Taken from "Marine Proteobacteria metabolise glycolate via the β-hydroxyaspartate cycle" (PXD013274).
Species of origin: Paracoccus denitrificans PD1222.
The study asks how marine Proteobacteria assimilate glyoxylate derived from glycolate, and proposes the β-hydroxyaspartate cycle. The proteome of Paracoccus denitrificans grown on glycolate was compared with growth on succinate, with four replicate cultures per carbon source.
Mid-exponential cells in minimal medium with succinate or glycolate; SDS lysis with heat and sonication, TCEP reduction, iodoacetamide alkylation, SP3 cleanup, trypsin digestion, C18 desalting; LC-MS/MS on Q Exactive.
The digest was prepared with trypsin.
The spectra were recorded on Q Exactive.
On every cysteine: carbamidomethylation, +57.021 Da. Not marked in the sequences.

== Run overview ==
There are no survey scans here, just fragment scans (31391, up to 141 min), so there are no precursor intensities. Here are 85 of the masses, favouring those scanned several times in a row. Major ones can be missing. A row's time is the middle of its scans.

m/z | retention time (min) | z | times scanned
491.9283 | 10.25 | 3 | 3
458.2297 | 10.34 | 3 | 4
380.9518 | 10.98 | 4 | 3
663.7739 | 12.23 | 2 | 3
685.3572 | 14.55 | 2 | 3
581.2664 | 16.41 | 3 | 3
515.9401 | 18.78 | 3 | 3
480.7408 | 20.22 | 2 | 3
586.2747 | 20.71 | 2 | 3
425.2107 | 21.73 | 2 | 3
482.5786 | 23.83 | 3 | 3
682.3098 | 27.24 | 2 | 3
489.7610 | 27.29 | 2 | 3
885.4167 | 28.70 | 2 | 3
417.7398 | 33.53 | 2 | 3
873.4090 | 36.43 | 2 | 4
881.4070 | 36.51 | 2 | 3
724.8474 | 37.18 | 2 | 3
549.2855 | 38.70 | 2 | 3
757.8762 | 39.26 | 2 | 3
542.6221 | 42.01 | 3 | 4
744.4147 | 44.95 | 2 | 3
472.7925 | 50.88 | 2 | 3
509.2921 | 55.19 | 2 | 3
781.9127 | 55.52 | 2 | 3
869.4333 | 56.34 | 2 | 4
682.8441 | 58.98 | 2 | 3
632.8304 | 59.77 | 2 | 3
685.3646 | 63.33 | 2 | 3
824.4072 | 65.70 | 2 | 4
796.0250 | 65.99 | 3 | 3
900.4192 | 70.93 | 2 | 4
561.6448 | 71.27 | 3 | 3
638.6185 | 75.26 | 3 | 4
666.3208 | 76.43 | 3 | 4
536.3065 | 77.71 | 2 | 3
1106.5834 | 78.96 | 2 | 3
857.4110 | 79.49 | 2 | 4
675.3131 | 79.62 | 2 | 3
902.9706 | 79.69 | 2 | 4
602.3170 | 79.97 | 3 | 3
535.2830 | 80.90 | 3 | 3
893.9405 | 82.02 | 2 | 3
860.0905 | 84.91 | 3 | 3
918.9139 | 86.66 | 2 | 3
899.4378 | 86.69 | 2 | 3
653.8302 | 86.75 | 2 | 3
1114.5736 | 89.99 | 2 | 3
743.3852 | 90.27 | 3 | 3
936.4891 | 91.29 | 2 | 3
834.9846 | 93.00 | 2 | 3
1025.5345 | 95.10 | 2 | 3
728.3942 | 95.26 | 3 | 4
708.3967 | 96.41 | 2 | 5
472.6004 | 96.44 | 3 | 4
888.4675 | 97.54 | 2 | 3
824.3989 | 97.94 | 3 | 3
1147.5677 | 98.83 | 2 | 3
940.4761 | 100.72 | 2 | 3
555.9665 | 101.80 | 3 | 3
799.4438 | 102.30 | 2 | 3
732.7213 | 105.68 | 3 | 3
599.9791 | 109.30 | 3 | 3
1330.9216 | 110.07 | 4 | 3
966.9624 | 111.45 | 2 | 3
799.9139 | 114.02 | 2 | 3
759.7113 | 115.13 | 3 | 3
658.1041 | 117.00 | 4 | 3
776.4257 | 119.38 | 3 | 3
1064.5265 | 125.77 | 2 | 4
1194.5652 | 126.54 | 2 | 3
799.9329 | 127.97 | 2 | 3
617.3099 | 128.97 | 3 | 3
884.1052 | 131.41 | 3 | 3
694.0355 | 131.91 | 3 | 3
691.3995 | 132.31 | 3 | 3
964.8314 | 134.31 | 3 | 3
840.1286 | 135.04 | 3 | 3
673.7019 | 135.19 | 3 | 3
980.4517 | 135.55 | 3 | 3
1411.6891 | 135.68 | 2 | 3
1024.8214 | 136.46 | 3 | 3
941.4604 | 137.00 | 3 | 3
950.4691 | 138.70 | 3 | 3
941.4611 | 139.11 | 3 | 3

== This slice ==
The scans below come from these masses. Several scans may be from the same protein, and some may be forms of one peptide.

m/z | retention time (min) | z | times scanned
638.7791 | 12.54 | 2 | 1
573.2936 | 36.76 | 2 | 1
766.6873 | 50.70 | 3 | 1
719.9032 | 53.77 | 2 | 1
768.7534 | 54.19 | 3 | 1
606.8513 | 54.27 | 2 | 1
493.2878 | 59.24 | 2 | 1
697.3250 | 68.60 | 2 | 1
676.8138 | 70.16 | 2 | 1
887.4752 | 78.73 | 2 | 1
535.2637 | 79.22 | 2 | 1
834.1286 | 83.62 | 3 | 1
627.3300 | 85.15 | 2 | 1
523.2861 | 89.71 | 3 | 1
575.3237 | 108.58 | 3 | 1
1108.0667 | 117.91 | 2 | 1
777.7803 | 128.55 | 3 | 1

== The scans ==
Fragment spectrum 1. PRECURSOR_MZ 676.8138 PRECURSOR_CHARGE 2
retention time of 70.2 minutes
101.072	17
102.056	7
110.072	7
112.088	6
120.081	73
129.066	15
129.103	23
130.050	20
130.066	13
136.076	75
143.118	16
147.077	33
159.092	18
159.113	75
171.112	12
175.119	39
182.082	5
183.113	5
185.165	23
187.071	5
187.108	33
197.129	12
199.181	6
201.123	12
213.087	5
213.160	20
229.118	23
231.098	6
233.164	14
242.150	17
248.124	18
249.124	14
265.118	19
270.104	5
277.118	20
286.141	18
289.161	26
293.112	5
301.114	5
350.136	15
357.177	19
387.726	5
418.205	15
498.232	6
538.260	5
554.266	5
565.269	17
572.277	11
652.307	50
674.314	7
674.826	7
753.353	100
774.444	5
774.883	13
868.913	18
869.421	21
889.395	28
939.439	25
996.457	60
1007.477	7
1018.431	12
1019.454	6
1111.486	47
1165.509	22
Suggested sequence: AGLDGWTSFENR (99%)
From: Putative RNA methylase (Pden_2378, A1B4M4)
Peaks accounted for:
753.353  y6
120.081  imm F
996.457  y8
652.307  y5
1111.486  y9
175.119  y1
289.161  y2
939.439  y7
229.118  internal LD
277.118  internal FE
357.177  b4
159.092  imm W
286.141  internal GLD
242.150  b3
565.269  y4
101.072  a2
143.118  internal GL-CO
129.066  b2
418.205  y3
249.124  internal FE-CO
171.112  internal GL
201.123  internal LD-CO
102.056  imm E
112.088  imm R-NH3

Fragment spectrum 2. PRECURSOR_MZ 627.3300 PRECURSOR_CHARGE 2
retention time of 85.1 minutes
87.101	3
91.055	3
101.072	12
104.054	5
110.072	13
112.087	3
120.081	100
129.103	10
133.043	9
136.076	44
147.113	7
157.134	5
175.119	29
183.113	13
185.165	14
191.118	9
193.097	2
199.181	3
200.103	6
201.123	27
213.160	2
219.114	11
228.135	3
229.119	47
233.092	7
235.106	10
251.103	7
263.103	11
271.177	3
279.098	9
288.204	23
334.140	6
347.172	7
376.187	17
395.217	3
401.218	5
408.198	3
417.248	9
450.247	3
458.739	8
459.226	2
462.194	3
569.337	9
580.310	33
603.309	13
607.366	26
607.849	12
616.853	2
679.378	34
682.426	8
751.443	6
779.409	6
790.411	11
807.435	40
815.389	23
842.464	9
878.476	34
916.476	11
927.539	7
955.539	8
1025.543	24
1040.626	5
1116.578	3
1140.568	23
Suggested sequence: IDFAQVYELR (99%)
From: Transcriptional regulator, GntR family (Pden_4265, A1B9Y5)
Peaks accounted for:
120.081  imm F
229.119  b2
136.076  imm Y
807.435  y6
679.378  y5
878.476  y7
580.310  y4
175.119  y1
201.123  a2
1025.543  y8
1140.568  y9
288.204  y2
376.187  b3
101.072  imm Q
219.114  internal FA
263.103  internal DF
790.411  y6-NH3
235.106  internal DF-CO
417.248  y3
191.118  internal FA-CO
347.172  internal FAQ
334.140  internal DFA
200.103  internal AQ
112.087  imm R-NH3
228.135  internal QV
271.177  y2-NH3
395.217  y6-H2O(2+)

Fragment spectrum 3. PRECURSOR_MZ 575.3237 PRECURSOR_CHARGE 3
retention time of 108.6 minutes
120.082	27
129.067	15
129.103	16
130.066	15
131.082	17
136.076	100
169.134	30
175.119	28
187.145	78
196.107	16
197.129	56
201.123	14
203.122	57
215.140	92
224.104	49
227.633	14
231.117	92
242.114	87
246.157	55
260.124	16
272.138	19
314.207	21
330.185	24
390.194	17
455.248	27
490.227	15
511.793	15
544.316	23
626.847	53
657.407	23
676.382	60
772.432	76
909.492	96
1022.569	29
Suggested sequence: GTTIVMVLHDLNLAAR (99%)
From: ABC transporter related protein (Pden_3525, A1B7V1)
Peaks accounted for:
909.492  y8
231.117  internal VM
215.140  internal TI
242.114  b3-H2O
187.145  internal TI-CO
772.432  y7
676.382  y12(2+)
203.122  internal VM-CO
197.129  internal TI-H2O
246.157  y2
626.847  y11(2+)
1022.569  y9
175.119  y1
455.248  y8(2+)
330.185  internal VMV
657.407  y6
544.316  y5
314.207  internal TIV
131.082  a2
260.124  b3
511.793  y9(2+)

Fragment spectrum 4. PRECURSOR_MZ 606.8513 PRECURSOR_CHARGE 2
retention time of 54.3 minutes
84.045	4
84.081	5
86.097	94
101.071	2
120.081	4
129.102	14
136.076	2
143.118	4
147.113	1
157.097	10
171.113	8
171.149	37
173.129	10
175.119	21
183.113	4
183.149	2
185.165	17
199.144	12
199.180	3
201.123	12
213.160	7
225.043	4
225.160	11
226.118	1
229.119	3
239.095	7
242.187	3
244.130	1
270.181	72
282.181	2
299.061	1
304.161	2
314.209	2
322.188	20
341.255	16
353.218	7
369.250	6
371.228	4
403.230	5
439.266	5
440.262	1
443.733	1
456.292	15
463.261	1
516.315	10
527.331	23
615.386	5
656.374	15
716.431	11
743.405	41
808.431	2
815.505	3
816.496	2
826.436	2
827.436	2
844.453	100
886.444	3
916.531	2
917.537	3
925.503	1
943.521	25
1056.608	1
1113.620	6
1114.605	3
Suggested sequence: VGLVTSEAPLAR (99%)
From: Putative RNA methylase (Pden_2378, A1B4M4)
Peaks accounted for:
844.453  y8
86.097  imm L/I
270.181  b3
743.405  y7
943.521  y9
527.331  y5
175.119  y1
185.165  internal LV-CO
341.255  a4
456.292  y4
656.374  y6
129.102  a2
201.123  internal VT
157.097  b2
173.129  internal VT-CO
171.113  internal GL
353.218  internal APLA
213.160  internal LV
1113.620  y11
369.250  b4
439.266  y4-NH3
371.228  internal GLVT
143.118  internal GL-CO
183.113  internal VT-H2O
84.045  imm E-H2O
242.187  a3
314.209  internal LVT
282.181  internal APL
826.436  y8-H2O
1056.608  y10
463.261  y9-H2O(2+)
925.503  y9-H2O
Probably co-isolated: VVSDKNEQTVTVLVER/3 at m/z 606.00, with b2 199.144, y2 304.161, y3 403.230, y4 516.315, y5 615.386, y6 716.431

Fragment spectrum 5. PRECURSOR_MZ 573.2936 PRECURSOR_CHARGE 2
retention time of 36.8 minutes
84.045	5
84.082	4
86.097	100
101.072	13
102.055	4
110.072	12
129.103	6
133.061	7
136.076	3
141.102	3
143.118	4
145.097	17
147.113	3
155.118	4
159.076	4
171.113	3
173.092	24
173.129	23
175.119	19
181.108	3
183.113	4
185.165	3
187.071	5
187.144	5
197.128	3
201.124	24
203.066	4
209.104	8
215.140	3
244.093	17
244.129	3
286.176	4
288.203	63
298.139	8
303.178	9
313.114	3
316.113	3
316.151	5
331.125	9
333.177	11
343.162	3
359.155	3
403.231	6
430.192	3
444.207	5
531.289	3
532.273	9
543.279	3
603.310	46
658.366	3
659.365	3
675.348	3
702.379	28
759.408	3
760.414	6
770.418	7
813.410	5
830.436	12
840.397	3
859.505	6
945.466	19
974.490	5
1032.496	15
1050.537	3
Suggested sequence: LSDQVAEDIR (99%)
From: Transcriptional regulator, GntR family (Pden_4265, A1B9Y5)
Peaks accounted for:
86.097  imm L/I
288.203  y2
603.310  y5
702.379  y6
201.124  b2
173.129  a2
175.119  y1
945.466  y8
244.093  internal DQ
1032.496  y9
101.072  imm Q
830.436  y7
331.125  internal SDQ
532.273  y4
298.139  b3-H2O
403.231  y3
813.410  y7-NH3
84.045  imm E-H2O
444.207  b4
316.151  b3
183.113  b2-H2O
102.055  imm E
203.066  internal SD
143.118  internal VA-CO
430.192  internal SDQV
316.113  internal AED
343.162  internal DQV
543.279  b5
313.114  internal SDQ-H2O
171.113  internal VA

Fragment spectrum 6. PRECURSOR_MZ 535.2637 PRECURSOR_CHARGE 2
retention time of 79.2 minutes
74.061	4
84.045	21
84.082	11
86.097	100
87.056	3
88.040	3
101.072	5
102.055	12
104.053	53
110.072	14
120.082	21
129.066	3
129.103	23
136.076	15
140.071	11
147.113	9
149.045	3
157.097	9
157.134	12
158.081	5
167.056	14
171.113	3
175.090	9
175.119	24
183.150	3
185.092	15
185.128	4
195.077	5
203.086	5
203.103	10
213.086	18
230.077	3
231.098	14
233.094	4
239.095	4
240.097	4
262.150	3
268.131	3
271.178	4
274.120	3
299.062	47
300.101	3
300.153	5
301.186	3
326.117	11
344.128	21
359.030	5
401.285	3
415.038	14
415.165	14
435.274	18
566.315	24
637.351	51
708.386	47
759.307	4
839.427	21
Suggested sequence: ETMAAMFLR (99%)
From: Putative RNA methylase (Pden_2378, A1B4M4)
Peaks accounted for:
86.097  imm L/I
104.053  imm M
637.351  y5
708.386  y6
175.119  y1
566.315  y4
344.128  b3-H2O
84.045  imm E-H2O
839.427  y7
120.082  imm F
435.274  y3
213.086  b2-H2O
415.165  b4-H2O
231.098  b2
102.055  a1
203.103  a2
175.090  internal MA-CO
203.086  internal MA
74.061  imm T
271.178  y2-NH3
233.094  internal TM

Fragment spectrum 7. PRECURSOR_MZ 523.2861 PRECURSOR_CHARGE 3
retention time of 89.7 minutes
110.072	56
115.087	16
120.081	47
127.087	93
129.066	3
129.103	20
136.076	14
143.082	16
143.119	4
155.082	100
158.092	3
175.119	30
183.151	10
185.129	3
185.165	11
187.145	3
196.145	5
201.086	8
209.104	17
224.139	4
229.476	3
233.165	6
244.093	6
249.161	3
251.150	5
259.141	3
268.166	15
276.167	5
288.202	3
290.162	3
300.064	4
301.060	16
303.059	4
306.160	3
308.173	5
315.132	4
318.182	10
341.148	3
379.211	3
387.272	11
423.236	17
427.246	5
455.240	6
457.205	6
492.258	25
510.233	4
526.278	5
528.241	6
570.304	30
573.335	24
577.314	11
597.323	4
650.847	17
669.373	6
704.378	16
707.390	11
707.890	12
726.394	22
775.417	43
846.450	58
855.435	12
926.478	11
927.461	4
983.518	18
Suggested sequence: GPLFGLHAAMGEVLR (99%)
From: Putative RNA methylase (Pden_2378, A1B4M4)
Peaks accounted for:
155.082  b2
127.087  a2
846.450  y8
110.072  imm H
120.081  imm F
775.417  y7
175.119  y1
492.258  y9(2+)
573.335  y5
983.518  y9
650.847  y12(2+)
209.104  internal HA
704.378  y6
268.166  b3
707.890  y13(2+) iso1
387.272  y3
707.390  y13(2+)
577.314  y11(2+)
318.182  internal LFG
455.240  internal FGLH
308.173  internal GLH
251.150  internal LH
379.211  y7-H2O(2+)
158.092  y1-NH3
288.202  y2
Probably co-isolated: AAADGAALAEGVFFTR/3 at m/z 522.94, with b2 143.082, y2 276.167, y3 423.236, b6 457.205, b7 528.241, y4 570.304, y5 669.373, y6 726.394, y7 855.435, y8 926.478

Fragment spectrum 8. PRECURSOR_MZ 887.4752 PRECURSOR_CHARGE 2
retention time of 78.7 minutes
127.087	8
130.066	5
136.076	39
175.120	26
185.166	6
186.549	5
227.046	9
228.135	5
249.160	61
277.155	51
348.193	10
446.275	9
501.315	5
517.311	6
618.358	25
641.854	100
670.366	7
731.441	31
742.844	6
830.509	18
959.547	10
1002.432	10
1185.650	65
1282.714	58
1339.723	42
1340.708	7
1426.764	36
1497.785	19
Suggested sequence: LYASGPPEEVLTAGTLR (99%)
From: ABC transporter related protein (Pden_3525, A1B7V1)
Peaks accounted for:
641.854  y12(2+)
1185.650  y11
249.160  a2
1282.714  y12
277.155  b2
1339.723  y13
136.076  imm Y
1426.764  y14
731.441  y7
175.120  y1
618.358  y6
1497.785  y15
830.509  y8
348.193  b3
959.547  y9
446.275  y4
670.366  y13(2+)
517.311  y5

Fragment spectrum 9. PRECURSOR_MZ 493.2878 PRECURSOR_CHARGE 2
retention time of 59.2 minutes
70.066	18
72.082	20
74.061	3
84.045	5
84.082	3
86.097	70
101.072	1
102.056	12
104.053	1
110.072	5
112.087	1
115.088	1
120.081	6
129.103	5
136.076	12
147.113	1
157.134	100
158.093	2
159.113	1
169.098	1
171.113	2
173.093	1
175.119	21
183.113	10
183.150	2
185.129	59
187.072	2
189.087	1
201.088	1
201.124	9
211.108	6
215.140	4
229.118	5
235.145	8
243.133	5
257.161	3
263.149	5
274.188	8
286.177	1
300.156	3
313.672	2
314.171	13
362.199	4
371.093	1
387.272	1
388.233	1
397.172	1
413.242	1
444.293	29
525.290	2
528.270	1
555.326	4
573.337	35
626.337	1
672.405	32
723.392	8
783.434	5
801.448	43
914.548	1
Suggested sequence: ALEVEGLVR (99%)
From: Transcriptional regulator, GntR family (Pden_4265, A1B9Y5)
Peaks accounted for:
157.134  a2
86.097  imm L/I
185.129  b2
801.448  y7
573.337  y5
672.405  y6
444.293  y4
175.119  y1
72.082  imm V
314.171  b3
102.056  imm E
201.124  internal EV-CO
274.188  y2
211.108  internal EV-H2O
84.045  imm E-H2O
243.133  internal LE
783.434  y7-H2O
229.118  internal EV
555.326  y5-H2O
215.140  internal LE-CO
257.161  y2-NH3
300.156  internal EGL
171.113  internal GL
158.093  y1-NH3
187.072  internal EG
112.087  imm R-NH3
286.177  a3
387.272  y3
413.242  b4

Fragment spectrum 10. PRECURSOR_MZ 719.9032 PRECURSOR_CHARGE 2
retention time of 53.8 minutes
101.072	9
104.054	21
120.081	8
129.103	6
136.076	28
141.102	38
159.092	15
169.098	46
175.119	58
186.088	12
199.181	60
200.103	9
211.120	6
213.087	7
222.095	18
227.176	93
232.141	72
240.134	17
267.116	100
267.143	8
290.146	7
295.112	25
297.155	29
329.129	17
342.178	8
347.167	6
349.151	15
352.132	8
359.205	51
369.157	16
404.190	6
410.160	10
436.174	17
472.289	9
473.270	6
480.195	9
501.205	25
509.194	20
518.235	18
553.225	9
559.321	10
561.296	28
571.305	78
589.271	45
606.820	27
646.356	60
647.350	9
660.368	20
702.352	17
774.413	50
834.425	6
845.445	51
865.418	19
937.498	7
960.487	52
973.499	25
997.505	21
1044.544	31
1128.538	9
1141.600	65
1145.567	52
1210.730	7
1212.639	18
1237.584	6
Suggested sequence: LLAPAQGQVTLDGR (99%)
From: ABC transporter related protein (Pden_3525, A1B7V1)
Peaks accounted for:
227.176  b2
571.305  y11(2+)
232.141  y2
1141.600  y11
199.181  a2
175.119  y1
845.445  y8
1044.544  y10
297.155  internal PAQ
561.296  y5
606.820  y12(2+)
973.499  y9
660.368  y6
1212.639  y12
240.134  internal APA
101.072  imm Q
347.167  y3
Probably co-isolated: MYGQWQSSLPSR/2 at m/z 720.34, with b2 295.112, b3 352.132, y3 359.205, y4 472.289, b4 480.195, y5 559.321, y6 646.356, y7 774.413, y8 960.487, y10 1145.567

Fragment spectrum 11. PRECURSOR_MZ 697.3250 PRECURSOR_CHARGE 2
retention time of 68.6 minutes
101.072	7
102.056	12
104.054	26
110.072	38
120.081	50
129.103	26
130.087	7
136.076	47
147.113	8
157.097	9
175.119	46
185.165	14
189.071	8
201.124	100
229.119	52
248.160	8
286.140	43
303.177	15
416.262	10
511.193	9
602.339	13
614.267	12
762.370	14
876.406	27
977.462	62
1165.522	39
Suggested sequence: DLGMTNCWIQR (90%)
From: HAD-superfamily hydrolase, subfamily IA, variant 2 (HAD-like) (Pden_4962, A1BBX8)
Peaks accounted for:
201.124  a2
977.462  y7
229.119  b2
175.119  y1
286.140  b3
1165.522  y9
876.406  y6
104.054  imm M
303.177  y2
762.370  y5
602.339  y4
614.267  b6-H2O
416.262  y3
189.071  internal GM
101.072  imm Q

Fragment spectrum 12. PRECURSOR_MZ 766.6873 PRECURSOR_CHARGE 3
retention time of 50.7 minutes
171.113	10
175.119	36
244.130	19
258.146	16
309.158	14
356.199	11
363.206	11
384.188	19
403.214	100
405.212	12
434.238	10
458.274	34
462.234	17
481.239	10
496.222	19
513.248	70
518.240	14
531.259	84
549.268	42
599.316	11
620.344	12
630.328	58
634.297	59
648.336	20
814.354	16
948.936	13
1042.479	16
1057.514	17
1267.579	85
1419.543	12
Suggested sequence: VGTSGPTAASAMPEGTLHDDPMR (90%)
From: ABC transporter related protein (Pden_3525, A1B7V1)
Peaks accounted for:
403.214  y3
1267.579  y11
634.297  y11(2+)
175.119  y1
384.188  b5-H2O
244.130  internal TAA
258.146  b3
518.240  y4
948.936  y18(2+)
481.239  b6-H2O

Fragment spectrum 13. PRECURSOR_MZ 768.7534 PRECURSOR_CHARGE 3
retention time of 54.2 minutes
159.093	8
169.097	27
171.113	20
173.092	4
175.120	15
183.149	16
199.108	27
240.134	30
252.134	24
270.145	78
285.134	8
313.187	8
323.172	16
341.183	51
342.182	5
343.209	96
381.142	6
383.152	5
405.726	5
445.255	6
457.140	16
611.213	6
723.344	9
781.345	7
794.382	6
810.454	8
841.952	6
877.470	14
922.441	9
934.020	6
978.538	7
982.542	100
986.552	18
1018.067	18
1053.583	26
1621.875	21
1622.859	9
Suggested sequence: TPAAPIAPRPQPEPAPLAADPAR (90%)
From: Putative RNA methylase (Pden_2378, A1B4M4)
Peaks accounted for:
982.542  y19(2+)
343.209  y3
270.145  b3
341.183  b4
240.134  internal PAA
199.108  b2
169.097  internal PA
1053.583  y21(2+)
252.134  b3-H2O
171.113  a2
1018.067  y20(2+)
323.172  b4-H2O
175.120  y1
877.470  y17(2+)
313.187  a4
810.454  y8
978.538  y10
841.952  y16(2+)
934.020  y18(2+)
405.726  y8(2+)

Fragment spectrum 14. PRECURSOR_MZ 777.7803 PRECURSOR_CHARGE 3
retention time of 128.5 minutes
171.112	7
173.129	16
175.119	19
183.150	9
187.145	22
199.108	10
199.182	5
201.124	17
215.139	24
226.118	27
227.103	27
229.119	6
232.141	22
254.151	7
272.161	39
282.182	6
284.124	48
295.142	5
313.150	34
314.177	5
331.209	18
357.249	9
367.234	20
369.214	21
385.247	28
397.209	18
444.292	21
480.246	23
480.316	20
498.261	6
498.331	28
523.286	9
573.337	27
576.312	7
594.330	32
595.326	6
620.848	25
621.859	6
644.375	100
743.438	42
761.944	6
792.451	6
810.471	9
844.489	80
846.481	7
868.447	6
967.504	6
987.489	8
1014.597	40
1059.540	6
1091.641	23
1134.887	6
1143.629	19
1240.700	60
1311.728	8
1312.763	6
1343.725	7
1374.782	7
Suggested sequence: TLGLLPQSPIAPEGITVAELVGR (99%)
From: ABC transporter related protein (Pden_3525, A1B7V1)
Peaks accounted for:
644.375  y6
844.489  y8
1240.700  y12
284.124  internal PEG
743.438  y7
1014.597  y10
272.161  b3
313.150  internal PQS
385.247  b4
498.331  b5
573.337  y5
227.103  internal PE
226.118  internal PQ
620.848  y12(2+)
215.139  b2
1091.641  b11
232.141  y2
187.145  a2
369.214  internal SPIA
444.292  y4
367.234  b4-H2O
480.316  b5-H2O
175.119  y1
1143.629  y11
397.209  internal PEGI
331.209  y3
201.124  internal TV
173.129  internal TV-CO
199.108  internal PE-CO
357.249  a4
523.286  internal PQSPI
810.471  b8
1311.728  y13
171.112  internal LG
254.151  b3-H2O
1374.782  b14
282.182  internal PIA
295.142  internal PQS-H2O

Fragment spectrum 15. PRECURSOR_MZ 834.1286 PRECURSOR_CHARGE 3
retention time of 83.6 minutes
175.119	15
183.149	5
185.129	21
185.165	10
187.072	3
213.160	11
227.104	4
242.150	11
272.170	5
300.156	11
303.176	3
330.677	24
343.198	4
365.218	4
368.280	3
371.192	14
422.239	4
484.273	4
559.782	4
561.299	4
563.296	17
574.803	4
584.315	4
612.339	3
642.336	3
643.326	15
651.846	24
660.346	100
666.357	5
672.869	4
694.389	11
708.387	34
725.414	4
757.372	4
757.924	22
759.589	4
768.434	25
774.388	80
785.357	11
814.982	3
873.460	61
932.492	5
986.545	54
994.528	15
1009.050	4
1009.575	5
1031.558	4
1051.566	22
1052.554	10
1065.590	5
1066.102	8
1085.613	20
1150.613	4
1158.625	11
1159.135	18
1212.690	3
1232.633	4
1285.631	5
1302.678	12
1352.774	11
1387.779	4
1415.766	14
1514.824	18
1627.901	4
Suggested sequence: AIGELQRPEGPPGLVIVNPPYGAR (99%)
From: Putative RNA methylase (Pden_2378, A1B4M4)
Peaks accounted for:
660.346  y6
774.388  y7
873.460  y8
986.545  y9
708.387  b14(2+)
768.434  b7
330.677  y6(2+)
651.846  b13(2+)
1051.566  b10
757.924  b15(2+)
185.129  b2
1085.613  y10
1159.135  y22(2+) iso1
1514.824  b15
563.296  y5
175.119  y1
643.326  y6-NH3
994.528  b9
1415.766  b14
371.192  b4
1302.678  b13
213.160  internal LV
1352.774  y13
242.150  b3
1158.625  y22(2+)
300.156  internal IGE
185.165  internal LV-CO
1285.631  b13-NH3
1065.590  y20(2+)
1009.575  b20-NH3(2+)
757.372  y7-NH3
1009.050  y19(2+)
365.218  internal PPGL
725.414  y14(2+)
227.104  internal PE
484.273  b5
574.803  b11(2+)
343.198  a4
1627.901  b16
612.339  b6
187.072  internal GE
303.176  y3

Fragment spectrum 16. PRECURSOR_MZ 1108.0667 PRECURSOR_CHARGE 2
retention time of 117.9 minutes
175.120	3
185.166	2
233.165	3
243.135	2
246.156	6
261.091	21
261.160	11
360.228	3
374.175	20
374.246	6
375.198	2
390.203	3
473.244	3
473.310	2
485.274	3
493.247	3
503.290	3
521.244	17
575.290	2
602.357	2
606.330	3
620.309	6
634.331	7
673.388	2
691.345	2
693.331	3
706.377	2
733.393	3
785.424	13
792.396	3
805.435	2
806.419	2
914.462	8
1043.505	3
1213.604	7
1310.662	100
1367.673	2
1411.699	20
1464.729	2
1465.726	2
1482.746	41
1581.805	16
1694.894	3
Suggested sequence: MEIFLVATPGLEEPLAEEAR (99%)
From: Putative RNA methylase (Pden_2378, A1B4M4)
Peaks accounted for:
1310.662  y12
1482.746  y14
261.091  b2
1411.699  y13
374.175  b3
521.244  b4
1581.805  y15
785.424  y7
261.160  internal IF
914.462  y8
1213.604  y11
634.331  b5
374.246  internal IFL
246.156  y2
1043.505  y9
606.330  a5
233.165  internal IF-CO
360.228  internal FLV
493.247  a4
175.120  y1
390.203  internal EIF
733.393  b6
1694.894  y16
503.290  internal EIFL
1465.726  y14-NH3
243.135  internal EI
1464.729  y14-H2O
473.310  internal IFLV
375.198  y3

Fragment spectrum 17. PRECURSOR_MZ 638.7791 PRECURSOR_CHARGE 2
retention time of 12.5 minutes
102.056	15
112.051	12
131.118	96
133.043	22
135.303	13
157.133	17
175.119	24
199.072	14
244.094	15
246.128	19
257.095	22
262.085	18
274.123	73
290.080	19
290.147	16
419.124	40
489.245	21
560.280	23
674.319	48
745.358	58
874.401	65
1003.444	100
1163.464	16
Suggested sequence: ICEEANAAQDR (90%)
From: Transcriptional regulator, GntR family (Pden_4265, A1B9Y5)
Peaks accounted for:
1003.444  y9
274.123  b2
874.401  y8
745.358  y7
674.319  y6
419.124  internal CEE
175.119  y1
560.280  y5
133.043  imm C(cam)
489.245  y4
290.080  internal CE
246.128  a2
262.085  internal CE-CO
1163.464  y10
290.147  y2
102.056  imm E
244.094  internal QD

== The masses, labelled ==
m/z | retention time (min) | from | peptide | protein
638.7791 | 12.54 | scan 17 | ICEEANAAQDR | Transcriptional regulator, GntR family (A1B9Y5)
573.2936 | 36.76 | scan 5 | LSDQVAEDIR | Transcriptional regulator, GntR family (A1B9Y5)
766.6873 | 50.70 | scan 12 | VGTSGPTAASAMPEGTLHDDPMR | ABC transporter related protein (A1B7V1)
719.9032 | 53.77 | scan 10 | LLAPAQGQVTLDGR | ABC transporter related protein (A1B7V1)
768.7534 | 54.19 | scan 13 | TPAAPIAPRPQPEPAPLAADPAR | Putative RNA methylase (A1B4M4)
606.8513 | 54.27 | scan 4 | VGLVTSEAPLAR | Putative RNA methylase (A1B4M4)
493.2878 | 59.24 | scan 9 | ALEVEGLVR | Transcriptional regulator, GntR family (A1B9Y5)
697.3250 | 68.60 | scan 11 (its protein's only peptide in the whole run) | DLGMTNCWIQR | HAD-superfamily hydrolase, subfamily IA, variant 2 (HAD-like) (A1BBX8) (rests on one peptide)
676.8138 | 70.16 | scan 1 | AGLDGWTSFENR | Putative RNA methylase (A1B4M4)
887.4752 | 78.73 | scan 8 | LYASGPPEEVLTAGTLR | ABC transporter related protein (A1B7V1)
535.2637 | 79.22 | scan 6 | ETMAAMFLR | Putative RNA methylase (A1B4M4)
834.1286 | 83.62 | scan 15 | AIGELQRPEGPPGLVIVNPPYGAR | Putative RNA methylase (A1B4M4)
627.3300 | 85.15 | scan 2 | IDFAQVYELR | Transcriptional regulator, GntR family (A1B9Y5)
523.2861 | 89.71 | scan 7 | GPLFGLHAAMGEVLR | Putative RNA methylase (A1B4M4)
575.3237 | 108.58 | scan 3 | GTTIVMVLHDLNLAAR | ABC transporter related protein (A1B7V1)
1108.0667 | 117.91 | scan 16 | MEIFLVATPGLEEPLAEEAR | Putative RNA methylase (A1B4M4)
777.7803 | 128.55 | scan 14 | TLGLLPQSPIAPEGITVAELVGR | ABC transporter related protein (A1B7V1)

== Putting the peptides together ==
- Scans 1, 4, 6, 7, 13, 15 and 16: 7 peptides of Putative RNA methylase (Pden_2378, A1B4M4). These scans cover residues 13-55, 201-209, 298-333, 338-352 and 360-371 of its 399 residues.
- Scans 2, 5, 9 and 17: 4 peptides of Transcriptional regulator, GntR family (Pden_4265, A1B9Y5). These scans cover residues 18-27, 64-72, 104-113 and 142-152 of its 256 residues.
- Scans 3, 8, 10, 12 and 14: 5 peptides of ABC transporter related protein (Pden_3525, A1B7V1). These scans cover residues 55-68, 81-103, 193-208, 221-237 and 265-287 of its 287 residues.